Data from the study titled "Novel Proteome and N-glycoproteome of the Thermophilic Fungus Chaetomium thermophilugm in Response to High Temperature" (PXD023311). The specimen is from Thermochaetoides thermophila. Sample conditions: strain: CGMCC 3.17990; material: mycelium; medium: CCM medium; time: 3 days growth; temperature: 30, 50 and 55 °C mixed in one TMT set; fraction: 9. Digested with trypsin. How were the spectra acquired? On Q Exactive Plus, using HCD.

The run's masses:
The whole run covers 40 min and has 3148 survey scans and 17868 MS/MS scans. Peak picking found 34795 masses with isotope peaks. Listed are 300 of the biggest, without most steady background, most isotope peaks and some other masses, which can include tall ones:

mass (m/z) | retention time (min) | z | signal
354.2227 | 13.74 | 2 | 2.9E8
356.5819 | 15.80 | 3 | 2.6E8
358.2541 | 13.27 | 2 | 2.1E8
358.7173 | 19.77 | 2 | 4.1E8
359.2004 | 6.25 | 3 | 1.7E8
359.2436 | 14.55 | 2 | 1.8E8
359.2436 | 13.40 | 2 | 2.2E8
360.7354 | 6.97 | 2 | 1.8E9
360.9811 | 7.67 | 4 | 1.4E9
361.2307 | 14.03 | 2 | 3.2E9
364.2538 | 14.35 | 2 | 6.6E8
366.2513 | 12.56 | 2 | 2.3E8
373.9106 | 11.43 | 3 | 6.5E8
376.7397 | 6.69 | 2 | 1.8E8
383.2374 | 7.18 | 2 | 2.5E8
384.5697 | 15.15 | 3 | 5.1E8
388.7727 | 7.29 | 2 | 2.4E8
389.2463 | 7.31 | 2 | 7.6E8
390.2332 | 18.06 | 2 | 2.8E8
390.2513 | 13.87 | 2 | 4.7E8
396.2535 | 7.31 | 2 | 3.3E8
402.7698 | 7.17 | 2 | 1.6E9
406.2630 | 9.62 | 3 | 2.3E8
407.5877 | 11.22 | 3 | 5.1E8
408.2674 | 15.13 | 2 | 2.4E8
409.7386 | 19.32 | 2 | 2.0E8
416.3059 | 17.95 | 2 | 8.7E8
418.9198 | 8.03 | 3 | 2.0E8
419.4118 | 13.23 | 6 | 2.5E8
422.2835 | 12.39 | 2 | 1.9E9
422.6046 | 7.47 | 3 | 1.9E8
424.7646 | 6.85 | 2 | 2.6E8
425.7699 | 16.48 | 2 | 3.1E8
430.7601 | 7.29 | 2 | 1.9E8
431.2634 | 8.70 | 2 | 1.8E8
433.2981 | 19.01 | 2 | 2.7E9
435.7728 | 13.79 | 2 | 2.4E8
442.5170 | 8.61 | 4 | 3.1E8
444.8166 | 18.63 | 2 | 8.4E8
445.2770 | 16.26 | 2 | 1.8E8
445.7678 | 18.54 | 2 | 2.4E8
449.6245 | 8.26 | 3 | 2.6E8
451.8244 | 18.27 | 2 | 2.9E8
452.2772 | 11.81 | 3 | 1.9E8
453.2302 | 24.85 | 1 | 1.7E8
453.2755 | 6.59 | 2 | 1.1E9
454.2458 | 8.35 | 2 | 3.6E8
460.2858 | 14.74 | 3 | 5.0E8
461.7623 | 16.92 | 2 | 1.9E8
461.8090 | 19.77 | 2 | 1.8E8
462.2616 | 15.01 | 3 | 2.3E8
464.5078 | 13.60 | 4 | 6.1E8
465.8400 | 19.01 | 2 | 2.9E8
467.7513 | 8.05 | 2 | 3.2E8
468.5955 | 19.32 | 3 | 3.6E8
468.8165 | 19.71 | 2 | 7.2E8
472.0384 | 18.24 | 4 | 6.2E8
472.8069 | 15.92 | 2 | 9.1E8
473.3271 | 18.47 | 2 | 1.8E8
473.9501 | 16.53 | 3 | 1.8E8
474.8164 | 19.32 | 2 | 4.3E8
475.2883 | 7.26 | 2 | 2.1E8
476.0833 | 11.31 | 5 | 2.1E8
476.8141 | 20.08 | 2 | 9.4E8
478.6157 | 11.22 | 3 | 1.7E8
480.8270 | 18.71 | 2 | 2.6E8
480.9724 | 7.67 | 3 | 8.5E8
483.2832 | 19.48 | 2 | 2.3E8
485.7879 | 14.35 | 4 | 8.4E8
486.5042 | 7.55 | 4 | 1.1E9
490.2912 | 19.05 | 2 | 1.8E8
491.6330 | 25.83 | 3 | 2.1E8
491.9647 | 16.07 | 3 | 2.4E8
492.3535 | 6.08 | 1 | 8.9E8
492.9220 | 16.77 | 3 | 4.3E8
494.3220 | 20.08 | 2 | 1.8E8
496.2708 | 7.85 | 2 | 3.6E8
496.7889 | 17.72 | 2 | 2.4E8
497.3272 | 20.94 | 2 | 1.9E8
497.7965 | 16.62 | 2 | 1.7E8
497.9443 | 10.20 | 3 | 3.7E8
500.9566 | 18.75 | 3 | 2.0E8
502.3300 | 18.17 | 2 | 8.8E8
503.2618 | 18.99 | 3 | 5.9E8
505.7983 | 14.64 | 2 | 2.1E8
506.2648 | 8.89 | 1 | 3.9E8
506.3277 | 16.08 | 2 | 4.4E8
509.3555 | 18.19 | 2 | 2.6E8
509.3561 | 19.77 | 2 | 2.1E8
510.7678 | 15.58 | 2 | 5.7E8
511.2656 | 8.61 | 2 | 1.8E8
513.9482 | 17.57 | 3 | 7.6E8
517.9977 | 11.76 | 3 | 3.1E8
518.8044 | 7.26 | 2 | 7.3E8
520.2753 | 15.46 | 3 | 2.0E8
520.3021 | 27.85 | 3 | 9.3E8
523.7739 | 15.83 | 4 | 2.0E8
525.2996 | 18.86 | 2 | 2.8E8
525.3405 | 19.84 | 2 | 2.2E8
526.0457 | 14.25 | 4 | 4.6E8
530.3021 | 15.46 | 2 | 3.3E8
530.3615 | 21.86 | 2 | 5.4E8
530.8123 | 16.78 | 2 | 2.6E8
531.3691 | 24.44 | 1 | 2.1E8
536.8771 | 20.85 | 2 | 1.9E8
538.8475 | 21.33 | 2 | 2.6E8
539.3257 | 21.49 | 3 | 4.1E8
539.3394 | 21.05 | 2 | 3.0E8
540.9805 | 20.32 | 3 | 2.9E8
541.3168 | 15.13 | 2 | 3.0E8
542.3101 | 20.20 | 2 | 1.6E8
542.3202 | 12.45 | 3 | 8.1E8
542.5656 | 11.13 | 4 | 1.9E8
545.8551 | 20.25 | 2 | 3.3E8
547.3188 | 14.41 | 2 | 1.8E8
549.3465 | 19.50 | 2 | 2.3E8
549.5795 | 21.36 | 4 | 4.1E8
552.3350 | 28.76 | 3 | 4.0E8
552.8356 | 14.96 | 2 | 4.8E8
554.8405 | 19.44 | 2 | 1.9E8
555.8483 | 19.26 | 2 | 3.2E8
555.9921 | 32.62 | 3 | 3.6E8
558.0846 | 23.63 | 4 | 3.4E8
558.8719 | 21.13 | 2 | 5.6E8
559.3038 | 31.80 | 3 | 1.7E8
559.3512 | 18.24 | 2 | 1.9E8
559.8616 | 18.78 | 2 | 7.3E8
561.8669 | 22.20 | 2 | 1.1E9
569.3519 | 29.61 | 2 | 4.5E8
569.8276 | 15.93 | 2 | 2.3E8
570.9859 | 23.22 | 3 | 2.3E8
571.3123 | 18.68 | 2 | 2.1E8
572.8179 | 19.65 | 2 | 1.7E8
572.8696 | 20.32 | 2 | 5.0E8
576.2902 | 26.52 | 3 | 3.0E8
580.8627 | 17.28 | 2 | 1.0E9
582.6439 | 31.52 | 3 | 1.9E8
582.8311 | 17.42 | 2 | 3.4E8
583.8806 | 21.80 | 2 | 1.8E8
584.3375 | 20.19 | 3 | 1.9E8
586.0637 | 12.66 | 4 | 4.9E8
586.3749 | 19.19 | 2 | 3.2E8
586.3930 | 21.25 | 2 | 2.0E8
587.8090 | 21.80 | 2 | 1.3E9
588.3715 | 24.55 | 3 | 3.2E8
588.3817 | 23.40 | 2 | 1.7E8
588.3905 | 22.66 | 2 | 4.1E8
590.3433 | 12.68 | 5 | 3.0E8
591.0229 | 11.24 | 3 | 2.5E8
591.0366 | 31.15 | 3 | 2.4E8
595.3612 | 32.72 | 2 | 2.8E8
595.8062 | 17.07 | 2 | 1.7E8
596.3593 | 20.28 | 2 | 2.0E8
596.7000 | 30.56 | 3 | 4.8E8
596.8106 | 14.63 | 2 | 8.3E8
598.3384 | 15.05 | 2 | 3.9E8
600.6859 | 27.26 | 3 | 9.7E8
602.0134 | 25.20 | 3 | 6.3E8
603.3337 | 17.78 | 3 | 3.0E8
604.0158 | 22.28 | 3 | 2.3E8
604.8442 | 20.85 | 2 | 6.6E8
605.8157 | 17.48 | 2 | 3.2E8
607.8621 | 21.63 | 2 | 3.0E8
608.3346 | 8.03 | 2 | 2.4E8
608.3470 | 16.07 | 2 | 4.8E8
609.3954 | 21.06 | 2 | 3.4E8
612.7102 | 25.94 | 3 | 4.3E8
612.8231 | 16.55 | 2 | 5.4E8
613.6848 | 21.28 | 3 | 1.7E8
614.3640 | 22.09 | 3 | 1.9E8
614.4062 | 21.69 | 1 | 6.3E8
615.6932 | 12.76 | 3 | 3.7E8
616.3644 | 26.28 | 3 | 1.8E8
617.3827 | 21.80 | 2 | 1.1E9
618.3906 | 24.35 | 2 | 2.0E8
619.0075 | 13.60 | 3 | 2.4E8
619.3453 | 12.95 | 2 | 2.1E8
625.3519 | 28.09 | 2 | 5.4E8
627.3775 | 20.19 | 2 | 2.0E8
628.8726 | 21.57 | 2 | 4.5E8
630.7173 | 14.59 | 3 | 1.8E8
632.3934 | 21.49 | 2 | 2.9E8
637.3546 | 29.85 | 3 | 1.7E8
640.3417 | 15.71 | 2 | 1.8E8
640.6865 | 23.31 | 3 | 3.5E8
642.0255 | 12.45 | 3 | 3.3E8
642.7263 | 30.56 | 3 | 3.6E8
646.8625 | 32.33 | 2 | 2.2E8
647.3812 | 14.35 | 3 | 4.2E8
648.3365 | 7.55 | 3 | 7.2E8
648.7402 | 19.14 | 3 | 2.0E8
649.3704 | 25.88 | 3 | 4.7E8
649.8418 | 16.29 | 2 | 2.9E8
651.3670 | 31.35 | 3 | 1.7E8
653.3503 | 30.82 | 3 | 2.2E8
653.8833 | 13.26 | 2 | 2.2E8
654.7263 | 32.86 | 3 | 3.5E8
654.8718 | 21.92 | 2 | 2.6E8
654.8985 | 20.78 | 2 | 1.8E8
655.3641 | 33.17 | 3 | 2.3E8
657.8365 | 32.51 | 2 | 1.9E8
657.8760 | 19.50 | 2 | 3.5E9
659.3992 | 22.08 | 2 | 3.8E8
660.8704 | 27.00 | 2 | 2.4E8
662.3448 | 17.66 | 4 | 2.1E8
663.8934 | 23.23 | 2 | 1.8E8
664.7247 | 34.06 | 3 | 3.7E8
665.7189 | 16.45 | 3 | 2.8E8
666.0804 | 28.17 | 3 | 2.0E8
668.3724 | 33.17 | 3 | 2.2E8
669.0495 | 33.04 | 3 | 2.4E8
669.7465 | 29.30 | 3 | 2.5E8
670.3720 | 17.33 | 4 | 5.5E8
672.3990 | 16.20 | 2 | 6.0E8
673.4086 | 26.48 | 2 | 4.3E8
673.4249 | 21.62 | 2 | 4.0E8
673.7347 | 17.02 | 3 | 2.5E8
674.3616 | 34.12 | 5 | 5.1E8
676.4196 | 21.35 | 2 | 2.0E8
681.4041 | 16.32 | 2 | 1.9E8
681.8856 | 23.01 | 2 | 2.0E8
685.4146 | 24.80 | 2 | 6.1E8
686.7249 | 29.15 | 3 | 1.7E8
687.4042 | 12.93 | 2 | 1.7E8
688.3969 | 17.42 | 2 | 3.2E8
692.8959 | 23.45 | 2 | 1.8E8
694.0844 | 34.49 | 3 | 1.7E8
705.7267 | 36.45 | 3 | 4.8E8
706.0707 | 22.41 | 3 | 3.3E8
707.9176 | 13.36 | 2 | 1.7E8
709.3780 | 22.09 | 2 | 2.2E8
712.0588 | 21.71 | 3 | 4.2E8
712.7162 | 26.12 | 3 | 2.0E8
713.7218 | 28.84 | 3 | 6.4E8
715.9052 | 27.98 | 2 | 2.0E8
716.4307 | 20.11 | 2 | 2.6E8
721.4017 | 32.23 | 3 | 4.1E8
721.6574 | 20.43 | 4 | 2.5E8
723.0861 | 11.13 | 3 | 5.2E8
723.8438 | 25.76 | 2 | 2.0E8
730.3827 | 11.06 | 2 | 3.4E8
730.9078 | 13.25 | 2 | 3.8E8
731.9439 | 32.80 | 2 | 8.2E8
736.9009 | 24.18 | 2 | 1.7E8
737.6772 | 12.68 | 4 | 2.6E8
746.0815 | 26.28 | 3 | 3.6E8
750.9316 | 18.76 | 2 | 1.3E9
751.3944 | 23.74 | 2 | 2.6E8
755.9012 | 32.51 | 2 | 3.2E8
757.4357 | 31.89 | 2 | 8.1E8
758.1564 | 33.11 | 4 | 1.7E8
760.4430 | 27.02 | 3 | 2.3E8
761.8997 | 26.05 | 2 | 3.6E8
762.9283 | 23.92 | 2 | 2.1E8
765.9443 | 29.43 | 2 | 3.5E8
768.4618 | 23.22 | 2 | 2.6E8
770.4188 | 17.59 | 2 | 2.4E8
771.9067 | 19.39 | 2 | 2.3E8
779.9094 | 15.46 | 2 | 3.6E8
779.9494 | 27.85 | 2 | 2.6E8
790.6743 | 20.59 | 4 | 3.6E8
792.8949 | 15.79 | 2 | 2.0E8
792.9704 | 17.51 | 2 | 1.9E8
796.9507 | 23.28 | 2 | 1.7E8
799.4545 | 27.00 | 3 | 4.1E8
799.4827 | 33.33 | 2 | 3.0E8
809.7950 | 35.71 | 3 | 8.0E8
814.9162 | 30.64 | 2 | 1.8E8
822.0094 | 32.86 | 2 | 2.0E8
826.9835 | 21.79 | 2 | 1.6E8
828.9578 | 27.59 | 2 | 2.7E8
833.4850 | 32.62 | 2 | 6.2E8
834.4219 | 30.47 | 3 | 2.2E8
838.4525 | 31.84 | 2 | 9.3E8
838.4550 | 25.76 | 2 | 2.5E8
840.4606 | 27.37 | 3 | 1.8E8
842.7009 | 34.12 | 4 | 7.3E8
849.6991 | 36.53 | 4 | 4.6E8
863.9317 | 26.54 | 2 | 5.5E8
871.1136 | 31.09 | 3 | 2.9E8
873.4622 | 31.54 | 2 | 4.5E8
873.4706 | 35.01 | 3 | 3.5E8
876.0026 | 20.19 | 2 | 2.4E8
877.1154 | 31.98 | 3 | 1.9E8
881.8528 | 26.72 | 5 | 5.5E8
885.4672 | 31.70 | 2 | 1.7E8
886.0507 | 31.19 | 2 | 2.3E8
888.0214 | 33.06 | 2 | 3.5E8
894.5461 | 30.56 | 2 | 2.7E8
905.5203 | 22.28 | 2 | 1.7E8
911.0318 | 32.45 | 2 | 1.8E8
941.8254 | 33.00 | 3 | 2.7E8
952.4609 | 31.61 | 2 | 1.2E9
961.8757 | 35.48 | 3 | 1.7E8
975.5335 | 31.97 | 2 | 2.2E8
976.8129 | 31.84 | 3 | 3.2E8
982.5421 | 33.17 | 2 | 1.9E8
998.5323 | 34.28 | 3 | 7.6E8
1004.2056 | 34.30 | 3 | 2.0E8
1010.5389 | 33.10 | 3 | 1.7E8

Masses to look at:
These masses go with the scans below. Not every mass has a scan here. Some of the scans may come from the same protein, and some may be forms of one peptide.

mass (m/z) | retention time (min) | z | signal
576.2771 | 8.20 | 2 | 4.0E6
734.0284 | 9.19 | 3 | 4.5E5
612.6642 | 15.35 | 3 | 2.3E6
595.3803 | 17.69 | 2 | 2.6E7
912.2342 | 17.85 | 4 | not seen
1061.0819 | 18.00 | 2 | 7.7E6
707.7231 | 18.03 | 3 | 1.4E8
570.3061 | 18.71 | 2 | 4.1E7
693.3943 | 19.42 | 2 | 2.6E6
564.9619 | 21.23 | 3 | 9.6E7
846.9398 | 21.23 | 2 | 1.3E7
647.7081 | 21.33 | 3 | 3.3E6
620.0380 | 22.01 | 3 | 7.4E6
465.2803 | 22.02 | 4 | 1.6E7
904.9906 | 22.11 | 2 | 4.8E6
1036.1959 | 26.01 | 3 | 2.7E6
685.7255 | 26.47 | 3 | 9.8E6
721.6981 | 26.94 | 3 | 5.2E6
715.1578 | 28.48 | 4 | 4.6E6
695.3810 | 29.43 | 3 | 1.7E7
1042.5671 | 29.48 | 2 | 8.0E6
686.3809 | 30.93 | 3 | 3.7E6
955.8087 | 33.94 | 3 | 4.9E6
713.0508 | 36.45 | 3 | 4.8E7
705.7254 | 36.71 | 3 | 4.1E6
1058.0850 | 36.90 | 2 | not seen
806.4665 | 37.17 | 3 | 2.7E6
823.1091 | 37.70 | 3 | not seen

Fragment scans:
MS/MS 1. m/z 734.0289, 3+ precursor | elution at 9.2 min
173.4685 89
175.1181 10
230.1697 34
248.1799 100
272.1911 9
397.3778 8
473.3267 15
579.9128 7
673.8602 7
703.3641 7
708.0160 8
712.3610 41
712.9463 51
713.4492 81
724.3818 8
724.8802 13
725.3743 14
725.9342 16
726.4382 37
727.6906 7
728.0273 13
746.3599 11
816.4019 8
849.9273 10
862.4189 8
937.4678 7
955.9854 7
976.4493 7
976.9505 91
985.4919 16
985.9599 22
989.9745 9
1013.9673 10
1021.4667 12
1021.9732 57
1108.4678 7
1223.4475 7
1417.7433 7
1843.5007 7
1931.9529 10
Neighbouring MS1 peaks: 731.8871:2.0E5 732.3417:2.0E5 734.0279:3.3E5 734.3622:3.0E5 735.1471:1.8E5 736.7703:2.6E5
Identified fragments: no ion series assigned
Proposed peptide: unidentified

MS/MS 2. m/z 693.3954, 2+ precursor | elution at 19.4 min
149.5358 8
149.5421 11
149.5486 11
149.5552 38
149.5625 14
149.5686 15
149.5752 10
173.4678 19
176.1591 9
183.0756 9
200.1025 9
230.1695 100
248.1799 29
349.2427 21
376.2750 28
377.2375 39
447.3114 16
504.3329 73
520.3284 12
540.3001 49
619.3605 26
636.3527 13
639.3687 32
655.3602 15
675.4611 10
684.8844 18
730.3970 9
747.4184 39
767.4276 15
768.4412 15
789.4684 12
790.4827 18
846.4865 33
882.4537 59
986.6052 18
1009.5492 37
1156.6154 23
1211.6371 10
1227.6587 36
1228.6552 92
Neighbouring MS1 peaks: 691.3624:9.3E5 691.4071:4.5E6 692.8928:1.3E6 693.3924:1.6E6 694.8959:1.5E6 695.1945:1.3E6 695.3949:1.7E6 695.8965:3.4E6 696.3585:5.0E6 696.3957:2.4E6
Identified fragments:
- 376.28: y1
- 675.46: y4
- 790.48: y5
- 986.61: y7
- 520.33: y8-H2O++
- 183.08: b2-H2O
- 684.88: prec-NH3++
- 230.17: whole tag
Proposed peptide: (ac)-SAQAPVDSLVK(tmt)
Estimated confidence: fairly confident, 90%

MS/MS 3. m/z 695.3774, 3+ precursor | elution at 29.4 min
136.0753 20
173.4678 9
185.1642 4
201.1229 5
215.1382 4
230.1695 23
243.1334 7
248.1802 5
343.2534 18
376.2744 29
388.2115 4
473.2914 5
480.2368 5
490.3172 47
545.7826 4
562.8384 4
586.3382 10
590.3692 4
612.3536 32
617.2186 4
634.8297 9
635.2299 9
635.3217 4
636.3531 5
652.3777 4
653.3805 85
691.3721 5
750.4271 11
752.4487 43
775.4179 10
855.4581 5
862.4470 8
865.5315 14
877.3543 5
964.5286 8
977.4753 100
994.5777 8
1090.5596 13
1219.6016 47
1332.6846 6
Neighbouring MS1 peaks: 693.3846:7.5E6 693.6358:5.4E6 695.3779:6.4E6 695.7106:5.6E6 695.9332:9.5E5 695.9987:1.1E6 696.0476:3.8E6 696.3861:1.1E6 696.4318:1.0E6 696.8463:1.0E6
Identified fragments:
- 376.27: y1
- 490.32: y2
- 653.38: y3
- 752.45: y4
- 865.53: y5
- 994.58: y6
- 343.25: b1
- 612.35: b4
- 775.42: b5
- 862.45: b6
- 977.48: b7
- 1090.56: b8
- 1219.60: b9
- 1332.68: b10
- 473.29: y2-NH3
- 636.35: y3-NH3
- 215.14: internal IE-CO
- 243.13: internal IE
- 635.23: internal PGDYSD
- 136.08: immonium Y
- 230.17: whole tag
Proposed peptide: (tmt)-LPGDYSDIEIVYNK(tmt)
Estimated confidence: confident, 99%

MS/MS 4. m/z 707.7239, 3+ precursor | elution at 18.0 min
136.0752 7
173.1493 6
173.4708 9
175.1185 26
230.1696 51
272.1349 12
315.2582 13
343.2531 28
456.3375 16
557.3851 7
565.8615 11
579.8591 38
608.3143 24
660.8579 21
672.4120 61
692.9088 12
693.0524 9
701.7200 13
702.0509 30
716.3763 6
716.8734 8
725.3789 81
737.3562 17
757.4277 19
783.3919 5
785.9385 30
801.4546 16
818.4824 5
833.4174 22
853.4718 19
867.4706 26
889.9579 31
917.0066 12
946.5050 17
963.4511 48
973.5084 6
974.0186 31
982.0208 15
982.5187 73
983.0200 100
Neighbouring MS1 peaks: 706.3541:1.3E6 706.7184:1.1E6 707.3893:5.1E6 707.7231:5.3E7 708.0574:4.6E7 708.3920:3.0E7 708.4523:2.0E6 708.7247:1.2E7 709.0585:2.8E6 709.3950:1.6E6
Identified fragments:
- 175.12: y1
- 608.31: y5
- 737.36: y6
- 963.45: y8
- 660.86: y9++
- 725.38: y10++
- 833.42: y12++
- 889.96: y13++
- 343.25: b1
- 456.34: b2
- 557.39: b3
- 672.41: b4
- 801.45: b5
- 579.86: b6++
- 692.91: b8++
- 757.43: b9++
- 785.94: b10++
- 867.47: b11++
- 917.01: b12++
- 974.02: b13++
- 272.13: y2-NH3
- 716.38: y10-H2O++
- 315.26: a1
- 701.72: prec-H2O+++
- 702.05: prec-NH3+++
- 136.08: immonium Y
- 230.17: whole tag
- 716.87: y10-H2O++ iso1
Proposed peptide: (tmt)-LITDEK(tmt)PEEGYVNR
Estimated confidence: confident, 99%

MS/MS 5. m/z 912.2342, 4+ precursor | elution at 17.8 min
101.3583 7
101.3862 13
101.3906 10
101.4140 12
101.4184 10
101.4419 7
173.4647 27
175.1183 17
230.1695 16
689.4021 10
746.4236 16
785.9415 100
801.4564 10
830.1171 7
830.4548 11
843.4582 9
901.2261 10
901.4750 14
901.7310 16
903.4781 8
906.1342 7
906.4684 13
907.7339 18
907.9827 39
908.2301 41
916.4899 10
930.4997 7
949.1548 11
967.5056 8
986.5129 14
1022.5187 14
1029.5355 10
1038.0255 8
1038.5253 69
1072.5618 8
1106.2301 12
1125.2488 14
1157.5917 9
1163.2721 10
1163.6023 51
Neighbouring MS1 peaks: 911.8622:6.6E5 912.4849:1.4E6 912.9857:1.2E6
Identified fragments:
- 175.12: y1
- 801.46: y7
- 930.50: y8
- 785.94: y12++
- 843.46: y13++
- 907.98: y14++
- 830.12: y18+++
- 967.51: y22+++
- 986.51: y23+++
- 689.40: b5
- 746.42: b6
- 1029.54: b9
- 916.49: b14++
- 1038.53: b16++
- 906.13: b20+++
- 949.15: b21+++
- 1022.52: b23+++
- 907.73: prec-H2O++++
- 230.17: whole tag
- 830.45: y18+++ iso1
- 906.47: b20+++ iso1
Proposed peptide: (tmt)-TTSGLGPGEESTQK(tmt)EDGPK(tmt)EEYGPPLVR
Estimated confidence: fairly confident, 90%

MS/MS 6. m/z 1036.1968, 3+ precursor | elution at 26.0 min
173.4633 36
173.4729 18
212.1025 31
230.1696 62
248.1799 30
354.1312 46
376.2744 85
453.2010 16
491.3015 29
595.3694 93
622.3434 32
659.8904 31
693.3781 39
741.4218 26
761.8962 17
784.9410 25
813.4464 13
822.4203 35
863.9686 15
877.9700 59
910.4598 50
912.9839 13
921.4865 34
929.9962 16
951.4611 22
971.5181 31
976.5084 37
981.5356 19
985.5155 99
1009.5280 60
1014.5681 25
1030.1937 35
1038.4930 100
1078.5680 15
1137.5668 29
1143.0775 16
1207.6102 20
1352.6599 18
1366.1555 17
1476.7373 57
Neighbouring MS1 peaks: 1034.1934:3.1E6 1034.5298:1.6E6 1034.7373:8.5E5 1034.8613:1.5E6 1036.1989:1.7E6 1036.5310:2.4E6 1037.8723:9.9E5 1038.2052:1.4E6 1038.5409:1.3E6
Identified fragments:
- 376.27: y1
- 491.30: y2
- 622.34: y3
- 693.38: y4
- 822.42: y5
- 951.46: y6
- 1038.49: y7
- 1137.57: y8
- 1352.66: y10
- 595.37: b6++
- 659.89: b7++
- 741.42: b8++
- 784.94: b9++
- 813.45: b10++
- 877.97: b11++
- 921.49: b12++
- 985.52: b13++
- 1078.57: b15++
- 1143.08: b16++
- 1207.61: b17++
- 1366.16: b20++
- 976.51: b13-H2O++
- 1030.19: prec-H2O+++
- 230.17: whole tag
Proposed peptide: (tmt)-LNIK(tmt)FDEYSGESQVSEEAMDK(tmt)
Estimated confidence: confident, 99%

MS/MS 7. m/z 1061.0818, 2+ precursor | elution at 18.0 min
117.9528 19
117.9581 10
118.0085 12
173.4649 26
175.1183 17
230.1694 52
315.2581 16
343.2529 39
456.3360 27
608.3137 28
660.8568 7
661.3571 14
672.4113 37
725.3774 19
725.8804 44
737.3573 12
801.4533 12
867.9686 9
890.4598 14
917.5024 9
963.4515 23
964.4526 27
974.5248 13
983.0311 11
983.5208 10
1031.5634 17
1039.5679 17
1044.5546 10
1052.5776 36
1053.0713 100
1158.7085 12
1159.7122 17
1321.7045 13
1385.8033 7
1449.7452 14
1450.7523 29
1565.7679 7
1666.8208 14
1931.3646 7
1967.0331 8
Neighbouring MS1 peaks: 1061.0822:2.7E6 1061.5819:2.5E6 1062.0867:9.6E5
Same neutral mass as scan 4, in a different charge state and at about the same time. Recurring here: that scan's b4, b5, y1, y5, y6, y8, y9++ and y10++.
Identified fragments:
- 175.12: y1
- 608.31: y5
- 737.36: y6
- 963.45: y8
- 660.86: y9++
- 1449.75: y10
- 725.38: y10++
- 343.25: b1
- 456.34: b2
- 672.41: b4
- 801.45: b5
- 1158.71: b6
- 315.26: a1
- 230.17: whole tag
- 964.45: y8 iso1
- 1159.71: b6 iso1
Proposed peptide: (tmt)-LITDEK(tmt)PEEGYVNR
Estimated confidence: confident, 99%

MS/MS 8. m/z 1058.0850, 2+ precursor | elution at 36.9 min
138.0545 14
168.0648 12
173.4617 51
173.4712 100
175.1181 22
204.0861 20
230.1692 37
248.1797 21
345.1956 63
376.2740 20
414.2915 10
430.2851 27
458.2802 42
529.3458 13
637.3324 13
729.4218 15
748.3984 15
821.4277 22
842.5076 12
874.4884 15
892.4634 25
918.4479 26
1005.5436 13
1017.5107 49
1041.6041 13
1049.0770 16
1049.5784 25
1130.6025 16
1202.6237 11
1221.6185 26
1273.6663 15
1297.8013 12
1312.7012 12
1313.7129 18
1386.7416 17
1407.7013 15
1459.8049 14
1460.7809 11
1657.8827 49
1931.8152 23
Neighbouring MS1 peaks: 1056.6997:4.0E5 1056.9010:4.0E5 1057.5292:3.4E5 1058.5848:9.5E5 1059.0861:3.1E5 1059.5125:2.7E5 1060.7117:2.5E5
Identified fragments:
- 175.12: y1
- 529.35: y4
- 729.42: y6
- 842.51: y7
- 1041.60: y9
- 1312.70: y12
- 1459.80: y13
- 1657.88: y15
- 345.20: b1
- 458.28: b2
- 874.49: b6
- 1202.62: b9
- 1273.67: b10
- 1386.74: b11
- 430.29: a2
- 1049.08: prec-H2O++
- 1049.58: prec-NH3++
- 230.17: whole tag
- 1313.71: y12 iso1
Proposed peptide: (tmt)-DLPTFAEAQAIAEQIIR
Estimated confidence: confident, 99%

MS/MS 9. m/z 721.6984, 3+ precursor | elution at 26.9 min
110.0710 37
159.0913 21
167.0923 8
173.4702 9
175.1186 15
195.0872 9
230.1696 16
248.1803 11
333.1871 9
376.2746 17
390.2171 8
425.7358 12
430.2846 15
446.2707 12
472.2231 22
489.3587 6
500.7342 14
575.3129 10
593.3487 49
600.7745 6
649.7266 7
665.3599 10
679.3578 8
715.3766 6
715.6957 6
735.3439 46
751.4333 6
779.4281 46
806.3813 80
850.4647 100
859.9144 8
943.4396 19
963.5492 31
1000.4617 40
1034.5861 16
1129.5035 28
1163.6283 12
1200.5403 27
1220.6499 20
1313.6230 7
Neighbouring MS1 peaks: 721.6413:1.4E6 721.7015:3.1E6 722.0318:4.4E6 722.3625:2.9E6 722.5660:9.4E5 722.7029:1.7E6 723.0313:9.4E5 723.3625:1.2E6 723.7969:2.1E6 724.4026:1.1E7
Identified fragments:
- 175.12: y1
- 333.19: y3
- 446.27: y4
- 575.31: y5
- 735.34: y6
- 806.38: y7
- 943.44: y8
- 472.22: y8++
- 1000.46: y9
- 500.73: y9++
- 1129.50: y10
- 1200.54: y11
- 600.77: y11++
- 1313.62: y12
- 430.28: b2
- 593.35: b3
- 779.43: b4
- 850.46: b5
- 963.55: b6
- 1034.59: b7
- 1163.63: b8
- 1220.65: b9
- 679.36: b10++
- 751.43: a4
- 715.70: prec-H2O+++
- 167.09: internal GH-CO
- 195.09: internal GH
- 110.07: immonium H
- 159.09: immonium W
- 230.17: whole tag
Proposed peptide: (tmt)-SLYWALAEGHAC(cam)EISAR
Estimated confidence: confident, 99%

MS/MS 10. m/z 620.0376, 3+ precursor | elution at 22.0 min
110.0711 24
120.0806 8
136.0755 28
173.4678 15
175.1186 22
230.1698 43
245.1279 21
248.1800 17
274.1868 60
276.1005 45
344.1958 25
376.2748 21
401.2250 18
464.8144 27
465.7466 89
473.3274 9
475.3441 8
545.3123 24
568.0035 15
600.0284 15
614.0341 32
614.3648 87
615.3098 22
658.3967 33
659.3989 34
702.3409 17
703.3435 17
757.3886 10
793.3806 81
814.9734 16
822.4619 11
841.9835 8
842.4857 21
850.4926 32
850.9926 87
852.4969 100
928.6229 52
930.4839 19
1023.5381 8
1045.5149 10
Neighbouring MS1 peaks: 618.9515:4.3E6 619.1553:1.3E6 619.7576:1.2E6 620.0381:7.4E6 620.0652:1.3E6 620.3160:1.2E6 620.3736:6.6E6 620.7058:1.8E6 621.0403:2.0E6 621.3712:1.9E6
Identified fragments: no ion series assigned
Proposed peptide: none found

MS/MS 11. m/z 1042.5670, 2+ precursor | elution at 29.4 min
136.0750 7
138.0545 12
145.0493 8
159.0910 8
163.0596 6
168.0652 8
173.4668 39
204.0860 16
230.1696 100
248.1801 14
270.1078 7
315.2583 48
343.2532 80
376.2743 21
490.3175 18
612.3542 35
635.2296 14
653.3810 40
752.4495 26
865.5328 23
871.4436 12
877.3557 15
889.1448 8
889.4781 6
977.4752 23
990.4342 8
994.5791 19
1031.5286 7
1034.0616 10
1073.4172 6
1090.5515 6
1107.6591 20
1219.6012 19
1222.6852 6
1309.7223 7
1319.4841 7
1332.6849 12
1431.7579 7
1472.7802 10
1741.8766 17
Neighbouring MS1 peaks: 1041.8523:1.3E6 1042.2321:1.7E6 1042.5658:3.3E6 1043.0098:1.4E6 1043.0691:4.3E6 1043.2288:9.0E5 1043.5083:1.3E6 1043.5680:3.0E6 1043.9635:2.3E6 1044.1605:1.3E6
The same neutral mass as scan 3, in a different charge state and at about the same time. The peaks in common include scan 3's b9, b10, y1, y2, y3, y4, y5 and y6.
Identified fragments:
- 376.27: y1
- 490.32: y2
- 653.38: y3
- 752.45: y4
- 865.53: y5
- 994.58: y6
- 1107.66: y7
- 1222.69: y8
- 1309.72: y9
- 1472.78: y10
- 1741.88: y13
- 871.44: y13++
- 343.25: b1
- 612.35: b4
- 977.48: b7
- 1090.55: b8
- 1219.60: b9
- 1332.68: b10
- 1431.76: b11
- 315.26: a1
- 1034.06: prec-NH3++
- 270.11: internal PGD
- 635.23: internal PGDYSD
- 136.08: immonium Y
- 230.17: whole tag
Proposed peptide: (tmt)-LPGDYSDIEIVYNK(tmt)
Estimated confidence: confident, 99%

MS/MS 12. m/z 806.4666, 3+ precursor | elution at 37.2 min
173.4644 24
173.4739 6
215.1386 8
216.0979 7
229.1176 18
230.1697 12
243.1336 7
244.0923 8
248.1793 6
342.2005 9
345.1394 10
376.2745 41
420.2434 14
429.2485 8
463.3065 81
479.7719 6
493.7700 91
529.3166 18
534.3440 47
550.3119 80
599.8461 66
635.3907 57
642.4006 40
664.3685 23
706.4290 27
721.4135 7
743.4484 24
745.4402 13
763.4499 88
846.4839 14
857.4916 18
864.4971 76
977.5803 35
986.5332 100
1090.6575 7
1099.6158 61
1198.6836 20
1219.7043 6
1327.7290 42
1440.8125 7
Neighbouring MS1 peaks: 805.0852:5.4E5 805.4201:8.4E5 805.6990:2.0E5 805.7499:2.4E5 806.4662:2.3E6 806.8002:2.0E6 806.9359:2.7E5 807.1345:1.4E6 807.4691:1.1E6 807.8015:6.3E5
Identified fragments:
- 376.27: y1
- 463.31: y2
- 534.34: y3
- 635.39: y4
- 706.43: y5
- 763.45: y6
- 864.50: y7
- 977.58: y8
- 1090.66: y9
- 1219.70: y10
- 529.32: b3
- 642.40: b4
- 743.45: b5
- 857.49: b6
- 986.53: b7
- 1099.62: b8
- 1198.68: b9
- 1327.73: b10
- 1440.81: b11
- 745.44: y6-H2O
- 846.48: y7-H2O
- 215.14: internal IT
- 216.10: internal TN
- 229.12: internal VE
- 243.13: internal EL
- 244.09: internal NE
- 342.20: internal ELV
- 345.14: internal TNE
- 230.17: whole tag
Proposed peptide: (tmt)-Q(deam)AVITNELVEIITGATASK(tmt)
Estimated confidence: fairly confident, 95%

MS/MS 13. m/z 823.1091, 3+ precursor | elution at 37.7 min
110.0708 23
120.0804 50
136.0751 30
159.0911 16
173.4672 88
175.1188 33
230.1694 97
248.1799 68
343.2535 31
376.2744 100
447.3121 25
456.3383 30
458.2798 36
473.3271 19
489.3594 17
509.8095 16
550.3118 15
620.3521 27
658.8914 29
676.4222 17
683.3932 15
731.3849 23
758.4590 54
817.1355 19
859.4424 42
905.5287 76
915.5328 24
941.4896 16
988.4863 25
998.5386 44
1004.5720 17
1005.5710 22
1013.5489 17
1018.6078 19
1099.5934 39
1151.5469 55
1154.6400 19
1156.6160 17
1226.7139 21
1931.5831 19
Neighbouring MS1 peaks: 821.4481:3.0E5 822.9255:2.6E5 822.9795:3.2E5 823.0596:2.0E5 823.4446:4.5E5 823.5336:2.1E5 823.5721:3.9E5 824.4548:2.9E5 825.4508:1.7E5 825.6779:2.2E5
Identified fragments:
- 175.12: y1
- 731.38: y6
- 859.44: y8
- 988.49: y9
- 1151.55: y10
- 758.46: b6
- 905.53: b7
- 1018.61: b8
- 120.08: immonium F
- 136.08: immonium Y
- 159.09: immonium W
- 230.17: whole tag
Proposed peptide: (tmt)-STIIGGFLANLYEGAGWDVVR
Estimated confidence: fairly confident, 90%

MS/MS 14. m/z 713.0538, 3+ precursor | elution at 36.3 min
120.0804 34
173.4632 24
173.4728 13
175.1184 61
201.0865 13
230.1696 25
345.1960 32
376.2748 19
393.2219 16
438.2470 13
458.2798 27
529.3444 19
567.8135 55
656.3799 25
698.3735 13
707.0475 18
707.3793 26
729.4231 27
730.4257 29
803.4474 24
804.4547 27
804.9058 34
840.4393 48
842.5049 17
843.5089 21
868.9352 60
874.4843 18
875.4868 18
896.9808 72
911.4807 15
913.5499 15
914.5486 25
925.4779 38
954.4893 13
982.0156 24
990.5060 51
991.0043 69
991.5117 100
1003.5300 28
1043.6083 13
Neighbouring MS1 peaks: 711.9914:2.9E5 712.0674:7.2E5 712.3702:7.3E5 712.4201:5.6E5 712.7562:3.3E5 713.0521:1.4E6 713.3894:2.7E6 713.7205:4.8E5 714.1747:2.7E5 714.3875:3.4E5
Identified fragments: no ion series assigned
Proposed peptide: unassigned

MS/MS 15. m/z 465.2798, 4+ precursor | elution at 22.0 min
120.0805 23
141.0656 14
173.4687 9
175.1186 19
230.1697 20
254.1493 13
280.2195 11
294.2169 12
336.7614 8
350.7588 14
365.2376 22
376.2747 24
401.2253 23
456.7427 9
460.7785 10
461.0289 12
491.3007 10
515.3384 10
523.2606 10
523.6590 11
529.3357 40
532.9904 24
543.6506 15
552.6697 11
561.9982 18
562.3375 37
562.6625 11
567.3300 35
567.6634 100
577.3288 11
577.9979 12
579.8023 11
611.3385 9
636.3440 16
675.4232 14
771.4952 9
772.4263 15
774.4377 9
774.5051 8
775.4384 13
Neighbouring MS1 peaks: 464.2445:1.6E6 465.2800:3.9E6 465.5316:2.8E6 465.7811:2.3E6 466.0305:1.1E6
Identified fragments: no ion series assigned
Proposed peptide: none found

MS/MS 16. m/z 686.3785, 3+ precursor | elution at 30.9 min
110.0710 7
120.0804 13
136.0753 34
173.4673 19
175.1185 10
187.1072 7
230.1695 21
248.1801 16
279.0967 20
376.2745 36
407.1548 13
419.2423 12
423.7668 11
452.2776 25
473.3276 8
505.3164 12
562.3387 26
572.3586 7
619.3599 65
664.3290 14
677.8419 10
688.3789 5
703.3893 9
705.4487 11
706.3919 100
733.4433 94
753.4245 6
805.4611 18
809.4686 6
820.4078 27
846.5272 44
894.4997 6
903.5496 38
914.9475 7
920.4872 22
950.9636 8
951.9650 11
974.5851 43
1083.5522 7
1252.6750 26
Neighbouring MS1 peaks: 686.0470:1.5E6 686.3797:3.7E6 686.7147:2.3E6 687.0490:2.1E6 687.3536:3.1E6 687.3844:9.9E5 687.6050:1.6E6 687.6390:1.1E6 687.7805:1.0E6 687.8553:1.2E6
Identified fragments:
- 376.27: y1
- 505.32: y2
- 562.34: y3
- 619.36: y4
- 706.39: y5
- 805.46: y6
- 920.49: y7
- 1083.55: y8
- 733.44: b5
- 846.53: b6
- 903.55: b7
- 974.59: b8
- 1252.68: b10
- 688.38: y5-H2O
- 705.45: a5
- 187.11: internal VS
- 279.10: internal YD
- 407.15: internal GAYD
- 136.08: immonium Y
- 230.17: whole tag
Proposed peptide: (tmt)-YLGGLIGAYDVSGGEK(tmt)
Estimated confidence: confident, 99%

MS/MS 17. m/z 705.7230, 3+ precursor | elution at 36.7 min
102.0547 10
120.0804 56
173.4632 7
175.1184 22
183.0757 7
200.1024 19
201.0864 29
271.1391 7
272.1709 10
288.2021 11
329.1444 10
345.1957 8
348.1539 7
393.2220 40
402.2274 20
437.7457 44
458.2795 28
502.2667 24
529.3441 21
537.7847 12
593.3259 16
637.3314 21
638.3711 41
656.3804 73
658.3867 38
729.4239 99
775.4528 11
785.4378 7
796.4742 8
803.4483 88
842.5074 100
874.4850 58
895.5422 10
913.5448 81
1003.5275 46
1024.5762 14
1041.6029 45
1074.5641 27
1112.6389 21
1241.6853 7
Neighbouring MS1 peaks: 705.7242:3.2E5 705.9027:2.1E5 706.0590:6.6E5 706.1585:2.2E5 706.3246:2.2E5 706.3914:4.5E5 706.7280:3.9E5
The same neutral mass as scan 8, in a different charge state and at about the same time. Recurring here: that scan's b1, b2, b6, y1, y4, y6, y7 and y9.
Identified fragments:
- 175.12: y1
- 288.20: y2
- 529.34: y4
- 658.39: y5
- 729.42: y6
- 842.51: y7
- 913.54: y8
- 1041.60: y9
- 1112.64: y10
- 1241.69: y11
- 345.20: b1
- 458.28: b2
- 656.38: b4
- 803.45: b5
- 874.49: b6
- 1003.53: b7
- 1074.56: b8
- 895.54: y8-H2O
- 1024.58: y9-NH3
- 638.37: b4-H2O
- 785.44: b5-H2O
- 775.45: a5
- 183.08: internal AE-H2O
- 200.10: internal AQ
- 201.09: internal AE
- 271.14: internal AQA
- 329.14: internal EAQ
- 348.15: internal FAE
- 102.05: immonium E
- 120.08: immonium F
Proposed peptide: (tmt)-DLPTFAEAQAIAEQIIR
Estimated confidence: confident, 99%

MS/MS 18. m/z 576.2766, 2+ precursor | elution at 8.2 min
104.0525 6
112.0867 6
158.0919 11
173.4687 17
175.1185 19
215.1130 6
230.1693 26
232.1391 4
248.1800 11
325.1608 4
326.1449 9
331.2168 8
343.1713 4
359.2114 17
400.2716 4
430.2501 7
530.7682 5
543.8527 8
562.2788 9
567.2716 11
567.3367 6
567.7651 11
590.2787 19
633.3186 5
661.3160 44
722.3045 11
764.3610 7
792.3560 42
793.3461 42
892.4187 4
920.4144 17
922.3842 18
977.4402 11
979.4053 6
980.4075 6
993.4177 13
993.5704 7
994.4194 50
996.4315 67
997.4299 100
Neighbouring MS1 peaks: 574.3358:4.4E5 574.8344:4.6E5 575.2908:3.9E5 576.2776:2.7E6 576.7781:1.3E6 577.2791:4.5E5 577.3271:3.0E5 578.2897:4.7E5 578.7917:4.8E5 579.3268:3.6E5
Identified fragments:
- 175.12: y1
- 232.14: y2
- 562.28: y5
- 722.30: y6
- 793.35: y7
- 359.21: b1
- 430.25: b2
- 590.28: b3
- 661.32: b4
- 792.36: b5
- 920.41: b6
- 977.44: b7
- 158.09: y1-NH3
- 215.11: y2-NH3
- 343.17: y3-NH3
- 331.22: a1
- 633.32: a4
- 764.36: a5
- 892.42: a6
- 567.27: prec-H2O++
- 567.77: prec-NH3++
- 104.05: immonium M
- 112.09: immonium R-NH3
- 230.17: whole tag
Proposed peptide: (tmt)-EAC(cam)AMQGR
Estimated confidence: confident, 99%

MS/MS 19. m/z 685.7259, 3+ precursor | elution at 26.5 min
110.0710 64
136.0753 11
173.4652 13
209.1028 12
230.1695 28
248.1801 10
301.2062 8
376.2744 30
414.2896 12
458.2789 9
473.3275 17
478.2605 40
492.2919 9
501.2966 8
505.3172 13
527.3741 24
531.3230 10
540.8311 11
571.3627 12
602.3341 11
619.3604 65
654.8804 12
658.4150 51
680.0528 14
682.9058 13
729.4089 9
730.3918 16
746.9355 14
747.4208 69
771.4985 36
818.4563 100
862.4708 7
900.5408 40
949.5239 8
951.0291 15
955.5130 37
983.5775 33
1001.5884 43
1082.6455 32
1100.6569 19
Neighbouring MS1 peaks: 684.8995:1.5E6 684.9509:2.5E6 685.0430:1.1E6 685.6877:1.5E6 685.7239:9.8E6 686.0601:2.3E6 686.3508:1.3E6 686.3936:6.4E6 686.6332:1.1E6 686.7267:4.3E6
Identified fragments:
- 376.27: y1
- 505.32: y2
- 619.36: y3
- 747.42: y4
- 818.46: y5
- 955.51: y6
- 478.26: y6++
- 301.21: b1
- 414.29: b2
- 527.37: b3
- 658.42: b4
- 771.50: b5
- 900.54: b6
- 1001.59: b7
- 1100.66: b8
- 654.88: b10++
- 602.33: y3-NH3
- 729.41: y4-H2O
- 730.39: y4-NH3
- 983.58: b7-H2O
- 1082.65: b8-H2O
- 680.05: prec-NH3+++
- 209.10: internal HA
- 110.07: immonium H
- 230.17: whole tag
Proposed peptide: (tmt)-ALLMLETVHAQNEK(tmt)
Estimated confidence: confident, 99%

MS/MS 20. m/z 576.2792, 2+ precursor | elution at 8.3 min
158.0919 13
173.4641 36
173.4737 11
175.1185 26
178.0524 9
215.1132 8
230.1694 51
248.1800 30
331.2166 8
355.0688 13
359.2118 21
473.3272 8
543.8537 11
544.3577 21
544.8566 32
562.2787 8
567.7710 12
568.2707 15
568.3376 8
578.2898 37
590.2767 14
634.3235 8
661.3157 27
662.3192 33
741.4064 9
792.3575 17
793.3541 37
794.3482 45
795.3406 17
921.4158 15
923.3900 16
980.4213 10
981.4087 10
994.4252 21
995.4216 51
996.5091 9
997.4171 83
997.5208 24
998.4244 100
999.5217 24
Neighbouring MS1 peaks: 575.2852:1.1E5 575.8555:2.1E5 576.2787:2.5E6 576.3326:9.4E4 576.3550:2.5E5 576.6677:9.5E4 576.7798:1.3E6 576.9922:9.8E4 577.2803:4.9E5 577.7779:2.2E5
The same precursor as scan 18 and at about the same time. Shared peaks include that scan's b1, b3, b4, b5, y1 and y5.
Identified fragments:
- 175.12: y1
- 562.28: y5
- 359.21: b1
- 590.28: b3
- 661.32: b4
- 792.36: b5
- 158.09: y1-NH3
- 215.11: y2-NH3
- 331.22: a1
- 567.77: prec-NH3++
- 230.17: whole tag
- 568.27: prec-NH3++ iso1
Proposed peptide: (tmt)-EAC(cam)AMQGR
Estimated confidence: confident, 99%

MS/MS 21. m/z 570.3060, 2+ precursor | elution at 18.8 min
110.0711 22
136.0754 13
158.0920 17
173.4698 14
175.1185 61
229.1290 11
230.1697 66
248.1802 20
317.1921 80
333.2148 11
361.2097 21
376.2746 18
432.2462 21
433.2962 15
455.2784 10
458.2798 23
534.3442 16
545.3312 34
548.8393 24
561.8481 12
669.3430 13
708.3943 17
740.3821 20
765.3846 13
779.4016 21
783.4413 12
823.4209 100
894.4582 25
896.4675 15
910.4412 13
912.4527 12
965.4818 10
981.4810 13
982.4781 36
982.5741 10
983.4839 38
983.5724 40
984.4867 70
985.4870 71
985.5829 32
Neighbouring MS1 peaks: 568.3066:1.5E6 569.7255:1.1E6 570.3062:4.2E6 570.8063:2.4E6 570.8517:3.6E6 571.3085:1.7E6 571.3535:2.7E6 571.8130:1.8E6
Identified fragments:
- 175.12: y1
- 317.19: y3
- 779.40: y7
- 361.21: b1
- 432.25: b2
- 545.33: b3
- 708.39: b4
- 823.42: b5
- 894.46: b6
- 158.09: y1-NH3
- 229.13: y2-NH3
- 333.21: a1
- 136.08: immonium Y
- 230.17: whole tag
Proposed peptide: (tmt)-MALYDAAR
Estimated confidence: confident, 99%

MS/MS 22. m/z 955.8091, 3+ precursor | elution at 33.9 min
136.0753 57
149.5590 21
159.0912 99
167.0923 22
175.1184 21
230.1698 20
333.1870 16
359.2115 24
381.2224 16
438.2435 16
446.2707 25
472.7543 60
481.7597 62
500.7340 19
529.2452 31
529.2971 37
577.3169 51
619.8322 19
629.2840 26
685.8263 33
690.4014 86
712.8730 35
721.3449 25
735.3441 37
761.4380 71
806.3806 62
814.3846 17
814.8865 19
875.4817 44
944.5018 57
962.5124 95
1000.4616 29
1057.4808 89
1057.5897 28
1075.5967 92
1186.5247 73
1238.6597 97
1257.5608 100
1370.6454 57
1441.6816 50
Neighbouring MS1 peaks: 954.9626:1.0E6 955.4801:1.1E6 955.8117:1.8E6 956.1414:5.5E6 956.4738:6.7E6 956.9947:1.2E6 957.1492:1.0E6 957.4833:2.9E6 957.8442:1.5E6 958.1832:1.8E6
Against scan 9, the neutral mass is about 702.33 Da heavier. Recurring here: scan 9's y1, y3, y4, y6 and y7.
Identified fragments:
- 175.12: y1
- 333.19: y3
- 446.27: y4
- 735.34: y6
- 806.38: y7
- 1000.46: y8
- 500.73: y8++
- 1057.48: y9
- 529.25: y9++
- 1186.52: y10
- 1257.56: y11
- 629.28: y11++
- 1370.65: y12
- 685.83: y12++
- 1441.68: y13
- 721.34: y13++
- 814.38: y14++
- 359.21: b1
- 577.32: b3
- 690.40: b4
- 761.44: b5
- 875.48: b6
- 962.51: b7
- 1075.60: b8
- 1238.66: b9
- 944.50: b7-H2O
- 1057.59: b8-H2O
- 136.08: immonium Y
- 159.09: immonium W
- 230.17: whole tag
- 814.89: y14++ iso1
Proposed peptide: (tmt)-EFALANSLYWALAEGH(cam)AC(cam)EISAR
Estimated confidence: fairly confident, 90%

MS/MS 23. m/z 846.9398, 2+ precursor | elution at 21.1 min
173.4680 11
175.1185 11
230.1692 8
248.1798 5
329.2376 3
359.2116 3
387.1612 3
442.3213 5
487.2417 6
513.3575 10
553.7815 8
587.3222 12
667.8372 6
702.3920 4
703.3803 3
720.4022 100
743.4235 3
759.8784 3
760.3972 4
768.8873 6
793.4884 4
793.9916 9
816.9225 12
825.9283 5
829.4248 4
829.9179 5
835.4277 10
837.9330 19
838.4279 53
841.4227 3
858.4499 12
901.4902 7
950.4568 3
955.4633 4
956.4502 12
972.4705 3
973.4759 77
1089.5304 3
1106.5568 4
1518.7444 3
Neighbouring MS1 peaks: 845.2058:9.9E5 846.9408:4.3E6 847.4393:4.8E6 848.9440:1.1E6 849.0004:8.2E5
Identified fragments:
- 175.12: y1
- 720.40: y6
- 835.43: y7
- 950.46: y8
- 1106.56: y9
- 553.78: y9++
- 667.84: y11++
- 359.21: b1
- 587.32: b3
- 743.42: b4
- 858.45: b5
- 973.48: b6
- 487.24: b6++
- 759.88: b11++
- 702.39: y6-H2O
- 703.38: y6-NH3
- 1089.53: y9-NH3
- 841.42: b5-NH3
- 955.46: b6-H2O
- 956.45: b6-NH3
- 837.93: prec-H2O++
- 838.43: prec-NH3++
- 387.16: internal DRD
- 230.17: whole tag
Proposed peptide: (tmt)-ELDRDDPLSFTR
Estimated confidence: confident, 99%

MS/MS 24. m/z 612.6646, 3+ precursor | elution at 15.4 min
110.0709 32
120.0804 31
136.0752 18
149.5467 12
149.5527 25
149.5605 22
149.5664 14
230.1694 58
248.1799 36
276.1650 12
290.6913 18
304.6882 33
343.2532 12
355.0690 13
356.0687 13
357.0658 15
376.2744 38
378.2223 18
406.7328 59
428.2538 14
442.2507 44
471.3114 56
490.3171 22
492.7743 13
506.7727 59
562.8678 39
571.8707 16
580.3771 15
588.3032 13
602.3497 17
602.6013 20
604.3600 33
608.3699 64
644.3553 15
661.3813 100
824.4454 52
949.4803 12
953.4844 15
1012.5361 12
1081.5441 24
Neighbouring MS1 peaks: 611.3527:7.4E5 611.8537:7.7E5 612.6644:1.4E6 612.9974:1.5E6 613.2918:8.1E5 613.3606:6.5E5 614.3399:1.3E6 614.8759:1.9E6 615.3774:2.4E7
Identified fragments:
- 376.27: y1
- 490.32: y2
- 604.36: y3
- 661.38: y4
- 824.45: y5
- 953.48: y6
- 1081.54: y8
- 343.25: b1
- 471.31: b2
- 608.37: b3
- 304.69: b3++
- 378.22: b4++
- 406.73: b5++
- 442.25: b6++
- 1012.54: b7
- 506.77: b7++
- 588.30: b8++
- 644.36: y4-NH3
- 580.38: a3
- 110.07: immonium H
- 120.08: immonium F
- 136.08: immonium Y
- 230.17: whole tag
Proposed peptide: (tmt)-IQHFGAEYGNNK(tmt)
Estimated confidence: confident, 99%

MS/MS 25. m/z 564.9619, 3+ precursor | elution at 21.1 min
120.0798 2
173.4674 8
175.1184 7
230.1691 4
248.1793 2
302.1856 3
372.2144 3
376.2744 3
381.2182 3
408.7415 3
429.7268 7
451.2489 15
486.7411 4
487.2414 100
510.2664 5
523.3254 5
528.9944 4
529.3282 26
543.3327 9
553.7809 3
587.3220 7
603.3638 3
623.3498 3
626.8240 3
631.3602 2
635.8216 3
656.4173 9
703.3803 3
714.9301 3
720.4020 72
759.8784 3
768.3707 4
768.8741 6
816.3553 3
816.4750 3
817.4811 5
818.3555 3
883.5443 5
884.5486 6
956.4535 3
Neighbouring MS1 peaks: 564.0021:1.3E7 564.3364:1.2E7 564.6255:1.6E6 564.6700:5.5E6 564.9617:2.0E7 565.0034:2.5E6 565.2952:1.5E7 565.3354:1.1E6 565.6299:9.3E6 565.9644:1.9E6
The same neutral mass as scan 23, in a different charge state and at about the same time. Shared peaks include scan 23's b3, b6++, b11++, y1, y6 and y9++.
Identified fragments:
- 175.12: y1
- 510.27: y4
- 623.35: y5
- 720.40: y6
- 553.78: y9++
- 587.32: b3
- 372.21: b4++
- 429.73: b5++
- 487.24: b6++
- 635.82: b9++
- 759.88: b11++
- 703.38: y6-NH3
- 956.45: b6-NH3
- 626.82: b9-H2O++
- 120.08: immonium F
- 230.17: whole tag
Proposed peptide: (tmt)-ELDRDDPLSFTR
Estimated confidence: confident, 99%

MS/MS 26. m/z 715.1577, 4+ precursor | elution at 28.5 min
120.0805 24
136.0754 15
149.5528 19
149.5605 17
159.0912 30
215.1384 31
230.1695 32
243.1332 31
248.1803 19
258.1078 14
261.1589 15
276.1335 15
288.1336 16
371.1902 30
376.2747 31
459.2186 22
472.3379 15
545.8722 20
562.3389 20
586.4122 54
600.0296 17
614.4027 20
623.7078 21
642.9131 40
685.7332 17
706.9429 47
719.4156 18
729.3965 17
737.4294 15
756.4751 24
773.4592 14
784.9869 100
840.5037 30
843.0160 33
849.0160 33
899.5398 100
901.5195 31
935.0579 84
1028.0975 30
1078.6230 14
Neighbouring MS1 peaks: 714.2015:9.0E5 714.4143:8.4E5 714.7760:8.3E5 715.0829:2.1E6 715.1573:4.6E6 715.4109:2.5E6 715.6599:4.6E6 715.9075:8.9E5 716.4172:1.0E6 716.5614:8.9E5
Identified fragments:
- 376.27: y1
- 586.41: y3
- 472.34: y4++
- 545.87: y5++
- 614.40: y6++
- 642.91: y7++
- 706.94: y8++
- 756.48: y9++
- 784.99: y10++
- 849.02: y11++
- 899.54: y12++
- 600.03: y12+++
- 935.06: y13++
- 623.71: y13+++
- 1028.10: y14++
- 685.73: y14+++
- 1078.62: y15++
- 719.42: y15+++
- 243.13: b2
- 371.19: b3
- 840.50: y11-NH3++
- 215.14: a2
- 258.11: internal EQ
- 261.16: internal FL
- 276.13: internal QF
- 288.13: internal TW
- 120.08: immonium F
- 159.09: immonium W
- 230.17: whole tag
Proposed peptide: IEQFLATWATQGVQGHFK(tmt)PLK(tmt)
Estimated confidence: confident, 99%

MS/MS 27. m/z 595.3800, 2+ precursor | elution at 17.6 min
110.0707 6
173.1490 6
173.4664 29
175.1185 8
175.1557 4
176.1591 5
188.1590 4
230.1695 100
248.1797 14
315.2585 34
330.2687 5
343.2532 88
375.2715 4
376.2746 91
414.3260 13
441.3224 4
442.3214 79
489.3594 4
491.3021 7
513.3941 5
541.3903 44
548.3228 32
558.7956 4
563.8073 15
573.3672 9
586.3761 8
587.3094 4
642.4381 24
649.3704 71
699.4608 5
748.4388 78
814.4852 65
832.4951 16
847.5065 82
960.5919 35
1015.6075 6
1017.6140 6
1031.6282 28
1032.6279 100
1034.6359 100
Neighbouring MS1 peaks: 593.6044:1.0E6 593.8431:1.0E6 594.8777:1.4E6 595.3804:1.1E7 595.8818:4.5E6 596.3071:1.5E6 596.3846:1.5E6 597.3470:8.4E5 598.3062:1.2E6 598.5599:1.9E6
Identified fragments:
- 376.27: y1
- 491.30: y2
- 548.32: y3
- 649.37: y4
- 748.44: y5
- 847.51: y6
- 343.25: b1
- 442.32: b2
- 541.39: b3
- 642.44: b4
- 699.46: b5
- 814.49: b6
- 315.26: a1
- 414.33: a2
- 513.39: a3
- 586.38: prec-H2O++
- 230.17: whole tag
Proposed peptide: (tmt)-LVVTGDK(tmt)
Estimated confidence: confident, 99%

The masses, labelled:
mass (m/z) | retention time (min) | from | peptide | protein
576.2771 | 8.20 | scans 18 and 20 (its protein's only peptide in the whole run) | (tmt)-EAC(cam)AMQGR | non-specific serine/threonine protein kinase (G0S5N5) (rests on one peptide)
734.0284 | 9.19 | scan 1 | unknown | -
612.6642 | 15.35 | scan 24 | (tmt)-IQHFGAEYGNNK(tmt) | arginine--tRNA ligase (G0S8Q1)
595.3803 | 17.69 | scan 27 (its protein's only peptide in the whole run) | (tmt)-LVVTGDK(tmt) | Small ribosomal subunit protein mS29 (G0SCH5) (rests on one peptide)
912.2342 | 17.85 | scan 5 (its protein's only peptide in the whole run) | (tmt)-TTSGLGPGEESTQK(tmt)EDGPK(tmt)EEYGPPLVR | GTP cyclohydrolase II (G0SAE5) (rests on one peptide)
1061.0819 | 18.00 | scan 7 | (tmt)-LITDEK(tmt)PEEGYVNR | BNA5
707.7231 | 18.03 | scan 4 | (tmt)-LITDEK(tmt)PEEGYVNR | BNA5
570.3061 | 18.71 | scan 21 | (tmt)-MALYDAAR | arginine--tRNA ligase (G0S8Q1)
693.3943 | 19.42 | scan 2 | (ac)-SAQAPVDSLVK(tmt) | arginine--tRNA ligase (G0S8Q1)
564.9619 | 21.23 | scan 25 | (tmt)-ELDRDDPLSFTR | BNA5
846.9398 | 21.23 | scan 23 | (tmt)-ELDRDDPLSFTR | BNA5
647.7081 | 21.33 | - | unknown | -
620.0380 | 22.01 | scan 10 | unknown | -
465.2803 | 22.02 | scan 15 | unknown | -
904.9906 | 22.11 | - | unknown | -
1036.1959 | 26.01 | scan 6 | (tmt)-LNIK(tmt)FDEYSGESQVSEEAMDK(tmt) | arginine--tRNA ligase (G0S8Q1)
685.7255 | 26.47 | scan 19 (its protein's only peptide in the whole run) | (tmt)-ALLMLETVHAQNEK(tmt) | Replication factor C subunit 5 (G0S1J1) (rests on one peptide)
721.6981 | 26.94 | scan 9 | (tmt)-SLYWALAEGHAC(cam)EISAR | ATP synthase subunit gamma (G0SCM3)
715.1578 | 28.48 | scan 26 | IEQFLATWATQGVQGHFK(tmt)PLK(tmt) | BNA5
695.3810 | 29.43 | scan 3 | (tmt)-LPGDYSDIEIVYNK(tmt) | ATP synthase subunit gamma (G0SCM3)
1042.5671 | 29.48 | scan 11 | (tmt)-LPGDYSDIEIVYNK(tmt) | ATP synthase subunit gamma (G0SCM3)
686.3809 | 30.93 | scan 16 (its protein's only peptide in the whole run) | (tmt)-YLGGLIGAYDVSGGEK(tmt) | alpha-1,2-Mannosidase (G0S2A6) (rests on one peptide)
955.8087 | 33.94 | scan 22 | (tmt)-EFALANSLYWALAEGH(cam)AC(cam)EISAR | ATP synthase subunit gamma (G0SCM3)
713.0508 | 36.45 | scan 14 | unknown | -
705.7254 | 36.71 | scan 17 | (tmt)-DLPTFAEAQAIAEQIIR | ATP synthase subunit gamma (G0SCM3)
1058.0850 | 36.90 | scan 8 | (tmt)-DLPTFAEAQAIAEQIIR | ATP synthase subunit gamma (G0SCM3)
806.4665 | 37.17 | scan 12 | (tmt)-Q(deam)AVITNELVEIITGATASK(tmt) | ATP synthase subunit gamma (G0SCM3)
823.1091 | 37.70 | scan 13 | (tmt)-STIIGGFLANLYEGAGWDVVR | arginine--tRNA ligase (G0S8Q1)

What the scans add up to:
- Scans 2, 6, 13, 21 and 24: 5 peptides of arginine--tRNA ligase (CTHT_0039930, G0S8Q1, Chaetomium thermophilum). These scans cover residues 2-12, 132-143, 180-200, 311-331 and 614-621 of its 639 residues.
- Scans 3, 8, 9, 11, 12, 17 and 22: 5 peptides of ATP synthase subunit gamma (CTHT_0057740, G0SCM3, Chaetomium thermophilum). These scans cover residues 158-188, 229-251 and 278-296 of its 298 residues.
- Scans 4, 7, 23, 25 and 26: 3 peptides of Kynureninase (BNA5, G0S6V5, Chaetomium thermophilum). These scans cover residues 18-29, 84-104 and 304-317 of its 476 residues.